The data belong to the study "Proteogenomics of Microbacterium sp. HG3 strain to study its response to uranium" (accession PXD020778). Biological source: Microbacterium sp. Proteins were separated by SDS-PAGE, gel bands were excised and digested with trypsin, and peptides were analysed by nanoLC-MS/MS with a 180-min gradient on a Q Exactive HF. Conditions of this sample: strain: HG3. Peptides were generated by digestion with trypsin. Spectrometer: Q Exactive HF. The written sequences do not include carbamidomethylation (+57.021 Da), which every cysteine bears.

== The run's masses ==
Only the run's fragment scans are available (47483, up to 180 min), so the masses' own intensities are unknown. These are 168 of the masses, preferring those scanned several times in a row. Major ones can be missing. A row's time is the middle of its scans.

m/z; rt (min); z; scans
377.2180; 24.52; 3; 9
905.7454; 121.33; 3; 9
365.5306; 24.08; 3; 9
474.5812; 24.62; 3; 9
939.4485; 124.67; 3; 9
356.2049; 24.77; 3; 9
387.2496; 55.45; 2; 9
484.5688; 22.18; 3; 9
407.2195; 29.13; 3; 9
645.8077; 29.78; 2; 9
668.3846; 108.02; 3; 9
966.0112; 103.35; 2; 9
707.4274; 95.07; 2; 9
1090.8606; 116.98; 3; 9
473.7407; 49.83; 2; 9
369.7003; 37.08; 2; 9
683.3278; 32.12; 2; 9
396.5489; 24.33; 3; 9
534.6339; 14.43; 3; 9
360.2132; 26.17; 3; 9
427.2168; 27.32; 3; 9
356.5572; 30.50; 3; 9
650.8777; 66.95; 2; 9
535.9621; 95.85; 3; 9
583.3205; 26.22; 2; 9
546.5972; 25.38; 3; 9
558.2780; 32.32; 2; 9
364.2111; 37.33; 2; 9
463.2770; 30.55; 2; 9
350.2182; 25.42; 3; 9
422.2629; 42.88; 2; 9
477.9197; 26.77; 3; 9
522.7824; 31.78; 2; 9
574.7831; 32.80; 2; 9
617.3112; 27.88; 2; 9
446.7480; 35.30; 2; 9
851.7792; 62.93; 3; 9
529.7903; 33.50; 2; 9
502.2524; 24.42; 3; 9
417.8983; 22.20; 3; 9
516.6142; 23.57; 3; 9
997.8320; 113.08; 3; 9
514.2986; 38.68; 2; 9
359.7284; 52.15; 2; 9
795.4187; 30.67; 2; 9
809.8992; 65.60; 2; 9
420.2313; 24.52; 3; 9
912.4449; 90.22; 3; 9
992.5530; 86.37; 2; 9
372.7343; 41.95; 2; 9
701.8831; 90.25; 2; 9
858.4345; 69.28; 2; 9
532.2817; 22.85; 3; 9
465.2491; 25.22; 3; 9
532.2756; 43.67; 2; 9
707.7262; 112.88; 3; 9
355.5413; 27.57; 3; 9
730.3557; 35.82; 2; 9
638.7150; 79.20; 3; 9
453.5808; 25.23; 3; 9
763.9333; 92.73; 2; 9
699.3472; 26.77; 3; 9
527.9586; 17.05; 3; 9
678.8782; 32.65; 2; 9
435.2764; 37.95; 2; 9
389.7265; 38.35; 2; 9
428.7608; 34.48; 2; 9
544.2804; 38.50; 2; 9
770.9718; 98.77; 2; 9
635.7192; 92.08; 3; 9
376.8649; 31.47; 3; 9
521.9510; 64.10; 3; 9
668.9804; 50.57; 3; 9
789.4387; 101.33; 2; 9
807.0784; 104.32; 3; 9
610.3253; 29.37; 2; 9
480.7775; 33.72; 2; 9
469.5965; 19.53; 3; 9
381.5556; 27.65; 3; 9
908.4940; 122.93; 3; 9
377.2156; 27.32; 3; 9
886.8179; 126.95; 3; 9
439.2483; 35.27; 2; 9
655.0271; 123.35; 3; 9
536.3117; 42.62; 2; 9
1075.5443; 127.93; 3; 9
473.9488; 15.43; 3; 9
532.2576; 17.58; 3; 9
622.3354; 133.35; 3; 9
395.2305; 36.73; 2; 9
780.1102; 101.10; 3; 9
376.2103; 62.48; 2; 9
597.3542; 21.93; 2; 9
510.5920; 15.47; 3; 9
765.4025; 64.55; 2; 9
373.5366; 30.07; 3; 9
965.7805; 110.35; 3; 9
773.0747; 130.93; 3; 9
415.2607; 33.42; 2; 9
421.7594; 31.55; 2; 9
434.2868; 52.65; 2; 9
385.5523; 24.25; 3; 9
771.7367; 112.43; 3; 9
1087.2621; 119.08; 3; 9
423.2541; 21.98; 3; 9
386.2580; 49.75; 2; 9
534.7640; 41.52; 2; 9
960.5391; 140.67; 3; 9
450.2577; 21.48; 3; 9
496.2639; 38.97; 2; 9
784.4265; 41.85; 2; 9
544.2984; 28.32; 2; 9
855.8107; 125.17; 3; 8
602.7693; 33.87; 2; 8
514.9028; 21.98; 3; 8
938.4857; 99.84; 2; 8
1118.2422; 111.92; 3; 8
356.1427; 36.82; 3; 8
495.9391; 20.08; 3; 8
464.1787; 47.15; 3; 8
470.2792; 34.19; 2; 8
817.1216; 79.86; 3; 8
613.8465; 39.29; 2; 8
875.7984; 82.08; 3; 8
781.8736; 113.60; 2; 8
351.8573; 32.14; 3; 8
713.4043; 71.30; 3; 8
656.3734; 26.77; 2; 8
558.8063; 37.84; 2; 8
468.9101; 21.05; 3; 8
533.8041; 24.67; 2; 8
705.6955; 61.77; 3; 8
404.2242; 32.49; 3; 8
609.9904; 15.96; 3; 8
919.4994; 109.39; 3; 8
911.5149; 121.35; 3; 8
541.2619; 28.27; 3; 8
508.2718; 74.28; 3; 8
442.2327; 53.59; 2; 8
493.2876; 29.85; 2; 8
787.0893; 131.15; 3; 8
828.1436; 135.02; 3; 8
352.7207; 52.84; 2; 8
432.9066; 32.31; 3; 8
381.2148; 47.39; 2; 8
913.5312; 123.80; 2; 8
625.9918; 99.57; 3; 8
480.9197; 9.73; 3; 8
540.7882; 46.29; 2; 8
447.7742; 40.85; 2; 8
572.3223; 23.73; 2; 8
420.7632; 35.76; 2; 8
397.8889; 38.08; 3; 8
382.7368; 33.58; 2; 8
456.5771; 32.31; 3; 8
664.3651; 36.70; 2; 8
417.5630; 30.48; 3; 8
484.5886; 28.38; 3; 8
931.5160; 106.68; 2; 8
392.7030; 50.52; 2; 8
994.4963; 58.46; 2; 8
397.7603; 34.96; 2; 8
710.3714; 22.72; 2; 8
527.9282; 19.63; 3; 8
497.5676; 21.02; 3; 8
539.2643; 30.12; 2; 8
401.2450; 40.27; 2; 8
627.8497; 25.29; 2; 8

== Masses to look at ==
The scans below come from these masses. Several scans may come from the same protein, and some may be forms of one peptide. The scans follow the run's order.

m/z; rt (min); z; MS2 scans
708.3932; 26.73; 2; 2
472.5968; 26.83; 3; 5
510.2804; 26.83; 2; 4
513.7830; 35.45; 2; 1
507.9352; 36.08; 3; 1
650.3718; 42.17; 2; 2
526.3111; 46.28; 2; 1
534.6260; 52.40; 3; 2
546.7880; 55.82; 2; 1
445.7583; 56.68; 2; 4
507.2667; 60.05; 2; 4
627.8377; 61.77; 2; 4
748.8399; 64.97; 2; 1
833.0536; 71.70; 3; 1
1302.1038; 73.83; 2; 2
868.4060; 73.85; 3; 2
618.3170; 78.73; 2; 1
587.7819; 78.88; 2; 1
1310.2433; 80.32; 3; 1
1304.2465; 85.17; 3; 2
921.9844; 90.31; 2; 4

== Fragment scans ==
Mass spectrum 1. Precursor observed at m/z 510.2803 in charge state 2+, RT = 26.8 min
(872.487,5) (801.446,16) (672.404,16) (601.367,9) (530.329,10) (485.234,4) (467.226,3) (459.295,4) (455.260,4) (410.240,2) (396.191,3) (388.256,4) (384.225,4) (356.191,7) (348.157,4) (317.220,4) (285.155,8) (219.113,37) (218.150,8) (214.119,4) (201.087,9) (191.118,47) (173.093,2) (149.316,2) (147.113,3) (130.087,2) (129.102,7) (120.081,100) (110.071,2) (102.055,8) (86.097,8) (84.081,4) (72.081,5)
Shortlist:
- FAEAAAAAVAK (confident, 99%)
Labelled peaks:
immonium F: 120.081
a2+: 191.118
b2+: 219.113
y8+: 672.404
y9+: 801.446
y6+: 530.329
int. AE: 201.087
y7+: 601.367
immonium E: 102.055
y2+: 218.150
int. AAAA: 285.155
y1-H2O+: 129.102
immonium V: 72.081
y10+: 872.487
immonium K-NH3: 84.081
y5+: 459.295
int. AAA: 214.119
b3+: 348.157
y3+: 317.220
y4+: 388.256
y1+: 147.113
y1-NH3+: 130.087
int. AE-CO: 173.093

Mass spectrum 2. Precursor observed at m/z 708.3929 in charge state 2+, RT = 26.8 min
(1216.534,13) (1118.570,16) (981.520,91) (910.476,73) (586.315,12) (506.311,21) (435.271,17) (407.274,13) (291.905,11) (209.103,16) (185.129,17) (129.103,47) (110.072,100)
Shortlist:
- ALLHAAEVAEHVR (probable, 90%)
Labelled peaks:
immonium H: 110.072
y9+: 981.520
y8+: 910.476
b5+: 506.311
b4+: 435.271
b2+: 185.129
y10+: 1118.570
int. HA: 209.103
a4+: 407.274

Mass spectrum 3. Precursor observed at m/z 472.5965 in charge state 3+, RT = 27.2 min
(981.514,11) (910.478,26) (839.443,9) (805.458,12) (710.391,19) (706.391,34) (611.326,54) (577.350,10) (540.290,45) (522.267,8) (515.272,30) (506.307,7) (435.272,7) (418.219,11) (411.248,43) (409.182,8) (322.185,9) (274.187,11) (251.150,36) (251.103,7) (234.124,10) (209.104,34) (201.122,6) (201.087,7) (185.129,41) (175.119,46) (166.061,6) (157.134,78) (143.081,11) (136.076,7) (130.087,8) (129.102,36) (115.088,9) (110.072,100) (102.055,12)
The same neutral mass as scan 2, in a different charge state and at about the same time. Shared peaks include that scan's b2+, b4+, b5+, y8+ and y9+.
Shortlist:
- ALLHAAEVAEHVR (confident, 99%)
Labelled peaks:
immonium H: 110.072
a2+: 157.134
y5+: 611.326
y1+: 175.119
y4+: 540.290
y3+: 411.248
b2+: 185.129
int. LH: 251.150
b7+: 706.391
int. HA: 209.104
y8+: 910.478
y6+: 710.391
immonium E: 102.055
b8+: 805.458
y9+: 981.514
int. AA: 143.081
y2+: 274.187
b6+: 577.350
int. AA-CO: 115.088
y7+: 839.443
int. LHA: 322.185
int. HAAE: 409.182
b5+: 506.307
int. AE: 201.087
b4+: 435.272

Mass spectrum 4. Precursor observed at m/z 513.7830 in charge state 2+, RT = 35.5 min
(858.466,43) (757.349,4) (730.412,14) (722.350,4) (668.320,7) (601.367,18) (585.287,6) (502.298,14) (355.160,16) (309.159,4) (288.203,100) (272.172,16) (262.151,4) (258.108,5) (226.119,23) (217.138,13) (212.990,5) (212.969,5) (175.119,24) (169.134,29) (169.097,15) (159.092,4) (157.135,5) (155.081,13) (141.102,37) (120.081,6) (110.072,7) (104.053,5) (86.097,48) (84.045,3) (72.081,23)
Shortlist:
- APGAEVVDIR (confident, 99%)
Labelled peaks:
y2+: 288.203
immonium L/I: 86.097
y8+: 858.466
a2+: 141.102
y1+: 175.119
b3+: 226.119
immonium V: 72.081
y5+: 601.367
int. PGAE: 355.160
b2+: 169.097
y4+: 502.298
y6+: 730.412
int. PG: 155.081
int. GAE: 258.108
immonium E-H2O: 84.045

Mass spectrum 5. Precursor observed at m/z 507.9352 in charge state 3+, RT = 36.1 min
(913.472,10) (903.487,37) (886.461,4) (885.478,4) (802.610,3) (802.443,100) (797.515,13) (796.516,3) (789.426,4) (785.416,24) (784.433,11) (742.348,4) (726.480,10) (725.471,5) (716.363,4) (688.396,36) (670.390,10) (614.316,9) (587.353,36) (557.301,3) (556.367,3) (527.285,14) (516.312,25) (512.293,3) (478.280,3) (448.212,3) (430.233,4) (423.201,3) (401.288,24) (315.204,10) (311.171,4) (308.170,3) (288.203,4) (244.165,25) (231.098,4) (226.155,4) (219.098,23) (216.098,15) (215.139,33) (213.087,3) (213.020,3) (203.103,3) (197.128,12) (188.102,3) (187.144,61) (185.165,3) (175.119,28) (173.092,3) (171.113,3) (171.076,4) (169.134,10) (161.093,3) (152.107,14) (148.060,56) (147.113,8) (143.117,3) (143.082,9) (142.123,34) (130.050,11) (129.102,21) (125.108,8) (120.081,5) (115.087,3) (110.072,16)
Shortlist:
- LGLHGLDTTSPDAPK (probable, 90%)
Labelled peaks:
y2+: 244.165
y1-H2O+: 129.102
immonium H: 110.072
y5+: 527.285
y3+: 315.204
y6+: 614.316
y1+: 147.113
b8-H2O+: 789.426
y2-H2O+: 226.155
y4+: 430.233
b5+: 478.280
a2+: 143.117
b2+: 171.113
Another precursor seems to contribute: LTNTADLIR (2+, m/z 508.79): y1+ 175.119, b2+ 215.139, y2+ 288.203, y3+ 401.288, y4+ 516.312, y5+ 587.353, y6+ 688.396, y7+ 802.443, y8+ 903.487

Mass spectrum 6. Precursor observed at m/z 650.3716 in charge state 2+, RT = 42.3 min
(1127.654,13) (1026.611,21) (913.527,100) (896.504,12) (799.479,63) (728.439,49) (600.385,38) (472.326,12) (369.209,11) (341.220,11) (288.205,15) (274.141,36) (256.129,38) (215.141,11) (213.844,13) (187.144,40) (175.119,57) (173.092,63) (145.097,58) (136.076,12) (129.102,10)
Shortlist:
- TATLNAQQALIR (confident, 99%)
From: UvrABC system protein C (uvrC, A0A4Y4B2Y4, Microbacterium maritypicum)
Labelled peaks:
y8+: 913.527
b2+: 173.092
y7+: 799.479
a2+: 145.097
y1+: 175.119
y6+: 728.439
int. TL-CO: 187.144
b3-H2O+: 256.129
y5+: 600.385
b3+: 274.141
y9+: 1026.611
y2+: 288.205
y10+: 1127.654
y4+: 472.326
y8-NH3+: 896.504
b4-H2O+: 369.209
int. TL: 215.141

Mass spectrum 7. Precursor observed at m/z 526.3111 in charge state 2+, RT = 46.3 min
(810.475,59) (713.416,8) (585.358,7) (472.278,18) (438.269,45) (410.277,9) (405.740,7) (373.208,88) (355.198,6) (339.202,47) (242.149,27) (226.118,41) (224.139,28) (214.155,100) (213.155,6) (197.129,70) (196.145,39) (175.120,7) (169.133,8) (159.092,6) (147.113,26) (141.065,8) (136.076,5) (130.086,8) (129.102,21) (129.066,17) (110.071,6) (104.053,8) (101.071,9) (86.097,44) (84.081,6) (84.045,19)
Shortlist:
- QLPQLVPEK (confident, 99%)
Labelled peaks:
a2+: 214.155
y3+: 373.208
int. VP: 197.129
y7+: 810.475
b3+: 339.202
int. PQLV: 438.269
immonium L/I: 86.097
int. PQ: 226.118
b2-H2O+: 224.139
b2+: 242.149
y1+: 147.113
y1-H2O+: 129.102
immonium E-H2O: 84.045
y4+: 472.278
a1+: 101.071
y1-NH3+: 130.086
int. VP-CO: 169.133
y6+: 713.416
y5+: 585.358
y7++: 405.740
immonium K-NH3: 84.081
y3-H2O+: 355.198

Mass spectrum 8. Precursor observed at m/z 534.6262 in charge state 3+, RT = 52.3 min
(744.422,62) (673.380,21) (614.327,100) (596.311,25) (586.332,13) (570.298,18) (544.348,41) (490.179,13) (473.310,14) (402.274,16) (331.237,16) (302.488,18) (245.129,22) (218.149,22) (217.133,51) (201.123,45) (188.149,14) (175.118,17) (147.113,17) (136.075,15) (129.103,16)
Shortlist:
- LRDAGTPFAEAAAIAK (confident, 99%)
Labelled peaks:
b6+: 614.327
y8+: 744.422
int. PF-CO: 217.133
y2-NH3+: 201.123
y6+: 544.348
b6-H2O+: 596.311
int. PF: 245.129
y2+: 218.149
y7+: 673.380
y1+: 147.113
y4+: 402.274
y3+: 331.237
y1-H2O+: 129.103
y5+: 473.310
a6+: 586.332

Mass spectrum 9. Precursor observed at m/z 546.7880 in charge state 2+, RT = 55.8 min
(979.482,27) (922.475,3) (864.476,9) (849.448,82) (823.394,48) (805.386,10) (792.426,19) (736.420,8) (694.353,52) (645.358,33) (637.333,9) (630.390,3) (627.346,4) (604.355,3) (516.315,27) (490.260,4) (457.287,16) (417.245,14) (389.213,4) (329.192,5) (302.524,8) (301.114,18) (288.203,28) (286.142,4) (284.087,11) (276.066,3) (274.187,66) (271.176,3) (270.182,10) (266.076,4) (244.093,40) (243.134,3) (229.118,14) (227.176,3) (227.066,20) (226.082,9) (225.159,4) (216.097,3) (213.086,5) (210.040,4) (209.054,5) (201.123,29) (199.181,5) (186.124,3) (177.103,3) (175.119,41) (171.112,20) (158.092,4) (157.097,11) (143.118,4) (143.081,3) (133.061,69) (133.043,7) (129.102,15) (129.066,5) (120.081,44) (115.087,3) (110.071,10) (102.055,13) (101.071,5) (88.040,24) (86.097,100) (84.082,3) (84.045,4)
Shortlist:
- LGVEGFTDVR (confident, 99%)
From: Phosphoribosylformylglycinamidine synthase subunit PurS (purS, A0ACD4B7E5, Microbacterium maritypicum)
Labelled peaks:
immonium L/I: 86.097
y2+: 274.187
y6+: 694.353
y7+: 823.394
immonium F: 120.081
y1+: 175.119
int. VE-CO: 201.123
y9+: 979.482
immonium D: 88.040
b2+: 171.112
int. GV-CO: 129.102
int. VE: 229.118
immonium E: 102.055
int. GV: 157.097
b3+: 270.182
y7-H2O+: 805.386
y5+: 637.333
y4+: 490.260
immonium E-H2O: 84.045
y3+: 389.213
a2+: 143.118
y1-NH3+: 158.092
int. GVE: 286.142
y8+: 922.475
Another precursor seems to contribute: DQGFEVEIR (2+, m/z 546.77): b2+ 244.093, y2+ 288.203, b3+ 301.114, y3+ 417.245, y4+ 516.315, y5+ 645.358, y6+ 792.426, y7+ 849.448

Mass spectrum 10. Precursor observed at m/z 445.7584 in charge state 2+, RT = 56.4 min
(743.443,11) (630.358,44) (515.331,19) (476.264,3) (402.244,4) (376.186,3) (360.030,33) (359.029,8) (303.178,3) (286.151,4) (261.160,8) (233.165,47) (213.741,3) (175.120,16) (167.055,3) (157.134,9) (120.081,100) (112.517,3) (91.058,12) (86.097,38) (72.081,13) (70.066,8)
Shortlist:
- FLDLVQR (confident, 99%)
From: methylmalonate-semialdehyde dehydrogenase (CoA acylating) (F6W70_01650, A0AAD3ZZ49, Microbacterium maritypicum)
Labelled peaks:
immonium F: 120.081
a2+: 233.165
y5+: 630.358
immonium L/I: 86.097
y4+: 515.331
y1+: 175.120
immonium V: 72.081
y6+: 743.443
b2+: 261.160
y3+: 402.244
y2-NH3+: 286.151
y2+: 303.178
b3+: 376.186

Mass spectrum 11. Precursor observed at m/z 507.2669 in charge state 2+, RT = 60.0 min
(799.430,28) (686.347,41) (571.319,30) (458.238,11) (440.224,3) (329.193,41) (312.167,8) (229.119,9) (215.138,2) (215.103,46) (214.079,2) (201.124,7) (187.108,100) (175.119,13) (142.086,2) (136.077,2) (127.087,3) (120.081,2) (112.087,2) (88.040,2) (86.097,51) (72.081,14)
Shortlist:
- DVLDLEPGR (confident, 99%)
From: Flagellar motor switch protein FliN (fliN, A0AAJ5VCW2, Microbacterium maritypicum)
Labelled peaks:
a2+: 187.108
immonium L/I: 86.097
b2+: 215.103
y3+: 329.193
y6+: 686.347
y5+: 571.319
y7+: 799.430
immonium V: 72.081
y1+: 175.119
y4+: 458.238
int. LD: 229.119
y3-NH3+: 312.167
int. LD-CO: 201.124
y4-H2O+: 440.224
a1+: 88.040
immonium R-NH3: 112.087

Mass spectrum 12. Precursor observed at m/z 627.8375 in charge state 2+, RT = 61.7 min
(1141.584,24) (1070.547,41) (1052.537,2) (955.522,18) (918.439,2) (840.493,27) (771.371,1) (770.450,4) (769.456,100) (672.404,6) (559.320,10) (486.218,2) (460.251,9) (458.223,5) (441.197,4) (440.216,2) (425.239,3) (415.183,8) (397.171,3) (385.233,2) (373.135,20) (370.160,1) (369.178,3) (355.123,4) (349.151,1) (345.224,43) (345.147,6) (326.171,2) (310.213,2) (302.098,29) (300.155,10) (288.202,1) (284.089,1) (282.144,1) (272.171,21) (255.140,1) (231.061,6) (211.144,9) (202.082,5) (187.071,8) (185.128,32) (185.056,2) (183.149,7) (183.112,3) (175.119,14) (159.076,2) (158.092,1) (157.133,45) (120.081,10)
Shortlist:
- IADDAPLVDGLR (confident, 99%)
Labelled peaks:
y7+: 769.456
a2+: 157.133
y3+: 345.224
y10+: 1070.547
b2+: 185.128
int. ADD: 302.098
y8+: 840.493
y11+: 1141.584
int. ADDA: 373.135
y9+: 955.522
y1+: 175.119
y5+: 559.320
b3+: 300.155
int. PL: 211.144
y4+: 460.251
b4+: 415.183
int. AD: 187.071
int. PL-CO: 183.149
int. DD: 231.061
y6+: 672.404
a5+: 458.223
b4-H2O+: 397.171
int. PLVD: 425.239
b5+: 486.218
int. AD-CO: 159.076
y10-H2O+: 1052.537
int. PLV: 310.213
y7++: 385.233
y2+: 288.202
y1-NH3+: 158.092
b3-H2O+: 282.144

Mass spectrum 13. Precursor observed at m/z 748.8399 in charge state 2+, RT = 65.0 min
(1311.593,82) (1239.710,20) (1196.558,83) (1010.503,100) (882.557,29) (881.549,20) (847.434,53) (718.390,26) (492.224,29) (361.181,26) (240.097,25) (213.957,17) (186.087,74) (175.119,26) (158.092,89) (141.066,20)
Shortlist:
- NADGEYELIMGER (confident, 99%)
Labelled peaks:
y8+: 1010.503
a2+: 158.092
y10+: 1196.558
y11+: 1311.593
b2+: 186.087
y7+: 847.434
y4+: 492.224
y6+: 718.390
y1+: 175.119
y3+: 361.181

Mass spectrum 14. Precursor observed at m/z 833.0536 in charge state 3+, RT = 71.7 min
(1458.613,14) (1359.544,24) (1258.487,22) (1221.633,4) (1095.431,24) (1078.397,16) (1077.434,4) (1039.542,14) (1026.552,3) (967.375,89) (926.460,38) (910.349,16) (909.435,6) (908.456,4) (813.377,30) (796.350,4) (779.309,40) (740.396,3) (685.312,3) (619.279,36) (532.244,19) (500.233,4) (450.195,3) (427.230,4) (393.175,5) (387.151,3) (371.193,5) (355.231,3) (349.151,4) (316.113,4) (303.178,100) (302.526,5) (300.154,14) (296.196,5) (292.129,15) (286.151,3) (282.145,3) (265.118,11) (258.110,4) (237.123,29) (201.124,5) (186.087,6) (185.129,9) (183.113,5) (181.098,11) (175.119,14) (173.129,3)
Shortlist:
- IADAEGQQLIVTYQGMCSGGDQR (confident, 99%)
From: non-specific serine/threonine protein kinase (MLI01_01250, A0A4Y4B424, Microbacterium maritypicum)
Labelled peaks:
y2+: 303.178
y9+: 967.375
y7+: 779.309
b9+: 926.460
y6+: 619.279
b8+: 813.377
int. TY-CO: 237.123
y12+: 1359.544
y10+: 1095.431
y11+: 1258.487
y5+: 532.244
y10-NH3+: 1078.397
y8+: 910.349
int. YQ: 292.129
y1+: 175.119
b10+: 1039.542
y13+: 1458.613
b3+: 300.154
int. TY: 265.118
b2+: 185.129
int. GQ: 186.087
b9-NH3+: 909.435
int. VT-H2O: 183.113
int. TYQ: 393.175
int. VT: 201.124
b4+: 371.193
int. YQG: 349.151
int. DAE: 316.113
b5+: 500.233
b12-H2O+: 1221.633
int. ADA: 258.110
int. GQQL: 427.230
b9-H2O+: 908.456
b8-NH3+: 796.350
int. QLI: 355.231
int. VT-CO: 173.129
b7+: 685.312
y2-NH3+: 286.151
int. ADAE: 387.151
b3-H2O+: 282.145

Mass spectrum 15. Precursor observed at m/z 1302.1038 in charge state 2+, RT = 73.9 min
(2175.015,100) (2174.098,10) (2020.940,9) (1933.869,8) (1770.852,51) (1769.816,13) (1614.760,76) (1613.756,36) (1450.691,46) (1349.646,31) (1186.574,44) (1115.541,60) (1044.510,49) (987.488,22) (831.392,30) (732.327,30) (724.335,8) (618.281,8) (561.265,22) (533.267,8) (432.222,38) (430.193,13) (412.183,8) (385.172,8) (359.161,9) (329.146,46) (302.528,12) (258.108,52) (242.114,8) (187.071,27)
Shortlist:
- DAAATPGSYGVYTYAAGGVVNADQER (confident, 99%)
Labelled peaks:
y11+: 1115.541
b3+: 258.108
y10+: 1044.510
y14+: 1450.691
b4+: 329.146
y12+: 1186.574
y3+: 432.222
y15+: 1613.756
y13+: 1349.646
y7+: 831.392
y6+: 732.327
b2+: 187.071
int. PGSYGV: 561.265
y9+: 987.488
b5+: 430.193
b5-H2O+: 412.183
y5+: 618.281
int. PGS: 242.114

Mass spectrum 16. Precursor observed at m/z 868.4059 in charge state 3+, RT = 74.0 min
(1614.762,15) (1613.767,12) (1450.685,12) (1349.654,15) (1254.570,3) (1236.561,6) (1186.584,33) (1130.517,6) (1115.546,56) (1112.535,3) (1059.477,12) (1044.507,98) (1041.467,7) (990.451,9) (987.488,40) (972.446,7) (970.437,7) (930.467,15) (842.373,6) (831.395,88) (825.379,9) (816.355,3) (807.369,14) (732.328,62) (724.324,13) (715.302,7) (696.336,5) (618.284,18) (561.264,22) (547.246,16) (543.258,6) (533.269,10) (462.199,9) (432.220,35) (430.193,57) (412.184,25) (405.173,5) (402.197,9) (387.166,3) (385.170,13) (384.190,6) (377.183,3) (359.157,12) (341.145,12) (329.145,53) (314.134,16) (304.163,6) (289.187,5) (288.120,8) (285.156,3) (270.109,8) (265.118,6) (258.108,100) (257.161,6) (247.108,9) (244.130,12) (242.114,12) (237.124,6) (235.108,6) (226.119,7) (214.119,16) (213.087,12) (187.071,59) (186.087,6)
Same neutral mass as scan 15, at another charge and at about the same time. Recurring here: scan 15's y7+, y9+, y10+, y11+, y12+, y13+, y14+ and y15+.
Shortlist:
- DAAATPGSYGVYTYAAGGVVNADQER (confident, 99%)
Labelled peaks:
b3+: 258.108
y10+: 1044.507
y7+: 831.395
y6+: 732.328
b2+: 187.071
b5+: 430.193
y11+: 1115.546
b4+: 329.145
y9+: 987.488
y3+: 432.220
y12+: 1186.584
b5-H2O+: 412.184
int. PGSYGV: 561.264
y5+: 618.284
y4+: 547.246
int. VN: 214.119
y15+ 13C: 1614.762
y13+: 1349.654
y8+: 930.467
y15+: 1613.767
y14+: 1450.685
int. PGS: 242.114
int. AAT: 244.130
int. PGSYG: 462.199
a5+: 402.197
b11+: 990.451
b11-H2O+: 972.446
y6-NH3+: 715.302
int. AAT-H2O: 226.119
y2+: 304.163
b13-H2O+: 1236.561
y4-H2O++: 265.118
int. NA: 186.087
int. YA: 235.108
b9-H2O+: 816.355
int. VNA: 285.156
b13+: 1254.570

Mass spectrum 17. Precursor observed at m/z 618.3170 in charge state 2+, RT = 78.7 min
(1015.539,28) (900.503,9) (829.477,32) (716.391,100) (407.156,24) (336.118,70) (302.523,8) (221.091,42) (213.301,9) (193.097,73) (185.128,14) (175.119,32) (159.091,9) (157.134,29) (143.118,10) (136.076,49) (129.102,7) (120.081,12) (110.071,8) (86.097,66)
Shortlist:
- GYDAIVAELER (confident, 99%)
Labelled peaks:
y6+: 716.391
a2+: 193.097
b3+: 336.118
immonium L/I: 86.097
immonium Y: 136.076
b2+: 221.091
y1+: 175.119
y7+: 829.477
int. AI-CO: 157.134
y9+: 1015.539
b4+: 407.156
int. AI: 185.128

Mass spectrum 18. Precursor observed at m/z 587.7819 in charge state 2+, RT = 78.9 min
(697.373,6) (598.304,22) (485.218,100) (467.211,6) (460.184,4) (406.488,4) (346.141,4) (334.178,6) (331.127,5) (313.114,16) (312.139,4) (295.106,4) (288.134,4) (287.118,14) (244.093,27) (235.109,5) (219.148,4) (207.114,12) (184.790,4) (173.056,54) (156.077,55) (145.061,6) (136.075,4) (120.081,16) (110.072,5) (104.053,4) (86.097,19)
Shortlist:
- DGASFVIPTMH (confident, 99%)
From: methylmalonate-semialdehyde dehydrogenase (CoA acylating) (F6W70_01650, A0AAD3ZZ49, Microbacterium maritypicum)
Labelled peaks:
y4+: 485.218
y1+: 156.077
b2+: 173.056
b3+: 244.093
y5+: 598.304
immonium L/I: 86.097
b4-H2O+: 313.114
immonium F: 120.081
y2+: 287.118
int. SF-CO: 207.114
y4-H2O+: 467.211
y6+: 697.373
int. SFV: 334.178
a2+: 145.061
int. SF: 235.109
b4+: 331.127
immonium H: 110.072
b5-H2O+: 460.184
immonium M: 104.053

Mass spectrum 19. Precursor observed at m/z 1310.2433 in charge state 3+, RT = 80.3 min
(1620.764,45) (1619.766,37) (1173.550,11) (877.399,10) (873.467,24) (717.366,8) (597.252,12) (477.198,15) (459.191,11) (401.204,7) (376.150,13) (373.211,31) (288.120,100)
Shortlist:
- TEGLPDYTPPTDADSM(ox)GGGESNVPYWGQDGVHEIYR as its M+2 isotope (possible, 55%)
Labelled peaks:
b3+: 288.120
y13+ 13C: 1620.764
y13+: 1619.766
a4+: 373.211
y7+: 873.467
int. PDYT: 477.198
int. PDY: 376.150
int. PPTDAD: 597.252
y10+: 1173.550
b8+: 877.399
y5+: 717.366
b4+: 401.204

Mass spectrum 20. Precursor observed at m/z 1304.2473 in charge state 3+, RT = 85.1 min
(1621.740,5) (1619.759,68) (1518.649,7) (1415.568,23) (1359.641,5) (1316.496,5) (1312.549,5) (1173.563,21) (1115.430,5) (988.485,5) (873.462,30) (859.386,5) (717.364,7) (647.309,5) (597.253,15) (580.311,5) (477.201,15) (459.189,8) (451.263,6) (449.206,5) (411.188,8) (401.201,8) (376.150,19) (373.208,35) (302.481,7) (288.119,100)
Shortlist:
- TEGLPDYTPPTDADSMGGGESNVPYWGQDGVHEIYR (probable, 90%)
Labelled peaks:
b3+: 288.119
y13+: 1619.759
a4+: 373.208
y7+: 873.462
y10+: 1173.563
int. PDY: 376.150
int. PDYT: 477.201
int. PPTDAD: 597.253
int. PPTD: 411.188
b4+: 401.201
y5+: 717.364
y3+: 451.263
y4+: 580.311
y8+: 988.485
y11+: 1359.641
b8-H2O+: 859.386

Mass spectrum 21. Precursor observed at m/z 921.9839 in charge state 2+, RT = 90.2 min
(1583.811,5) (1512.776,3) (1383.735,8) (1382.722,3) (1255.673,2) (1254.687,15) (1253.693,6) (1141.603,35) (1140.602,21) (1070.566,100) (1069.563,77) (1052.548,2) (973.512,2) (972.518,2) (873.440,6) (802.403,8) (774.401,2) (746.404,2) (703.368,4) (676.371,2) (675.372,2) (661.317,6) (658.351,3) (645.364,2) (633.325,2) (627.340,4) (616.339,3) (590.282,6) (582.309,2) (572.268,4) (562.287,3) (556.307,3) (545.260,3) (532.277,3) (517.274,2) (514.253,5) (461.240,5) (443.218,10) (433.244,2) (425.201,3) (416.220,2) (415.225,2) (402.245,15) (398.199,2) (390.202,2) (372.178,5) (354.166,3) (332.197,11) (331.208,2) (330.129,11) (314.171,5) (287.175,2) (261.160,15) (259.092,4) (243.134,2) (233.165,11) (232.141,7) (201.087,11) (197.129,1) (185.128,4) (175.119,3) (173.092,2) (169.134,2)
Shortlist:
- FLAEELAPVAGEVDAVGR (confident, 99%)
Labelled peaks:
y11+ 13C: 1070.566
y11+: 1069.563
y12+: 1140.602
b2+: 261.160
y4+: 402.245
b3+: 332.197
int. AEE: 330.129
int. AE: 201.087
a2+: 233.165
y8+: 802.403
y2+: 232.141
y13+: 1253.693
b5+: 590.282
y9+: 873.440
b4+: 461.240
int. LAE: 314.171
int. EEL: 372.178
int. EE: 259.092
int. LA: 185.128
y13++: 627.340
b6+: 703.368
b5-H2O+: 572.268
y14+: 1382.722
y6+: 616.339
b15+: 1512.776
y1+: 175.119
int. EEL-H2O: 354.166
y12-NH3++: 562.287
b7+: 774.401
int. PV-CO: 169.134
int. EL: 243.134
a6+: 675.372
int. AE-CO: 173.092
y11-NH3+: 1052.548
y5+: 517.274
y10+: 972.518
a4+: 433.244
y3+: 331.208
a7+: 746.404
int. PV: 197.129

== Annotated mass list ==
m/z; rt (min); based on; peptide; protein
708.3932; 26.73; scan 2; ALLHAAEVAEHVR; -
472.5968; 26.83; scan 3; ALLHAAEVAEHVR; -
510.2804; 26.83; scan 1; FAEAAAAAVAK; -
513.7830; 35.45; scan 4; APGAEVVDIR; -
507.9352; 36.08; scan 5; LGLHGLDTTSPDAPK; -
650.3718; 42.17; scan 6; TATLNAQQALIR; uvrC
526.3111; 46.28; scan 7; QLPQLVPEK; -
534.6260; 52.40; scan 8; LRDAGTPFAEAAAIAK; -
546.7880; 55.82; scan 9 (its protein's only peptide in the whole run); LGVEGFTDVR; purS (rests on one peptide)
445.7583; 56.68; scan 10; FLDLVQR; methylmalonate-semialdehyde dehydrogenase (CoA acylating) (A0AAD3ZZ49)
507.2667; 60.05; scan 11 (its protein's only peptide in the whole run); DVLDLEPGR; fliN (rests on one peptide)
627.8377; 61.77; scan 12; IADDAPLVDGLR; -
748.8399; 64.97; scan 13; NADGEYELIMGER; -
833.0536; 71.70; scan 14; IADAEGQQLIVTYQGMCSGGDQR; non-specific serine/threonine protein kinase (A0A4Y4B424)
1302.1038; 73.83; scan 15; DAAATPGSYGVYTYAAGGVVNADQER; -
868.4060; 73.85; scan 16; DAAATPGSYGVYTYAAGGVVNADQER; -
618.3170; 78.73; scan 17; GYDAIVAELER; -
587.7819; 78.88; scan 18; DGASFVIPTMH; methylmalonate-semialdehyde dehydrogenase (CoA acylating) (A0AAD3ZZ49)
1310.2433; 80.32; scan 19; TEGLPDYTPPTDADSM(ox)GGGESNVPYWGQDGVHEIYR as its M+2 isotope (uncertain); -
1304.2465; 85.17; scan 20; TEGLPDYTPPTDADSMGGGESNVPYWGQDGVHEIYR; -
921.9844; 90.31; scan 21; FLAEELAPVAGEVDAVGR; -

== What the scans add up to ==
- Scans 10 and 18: 2 peptides of methylmalonate-semialdehyde dehydrogenase (CoA acylating) (F6W70_01650, A0AAD3ZZ49, Microbacterium maritypicum). These scans cover residues 73-79 and 490-500 of its 500 residues.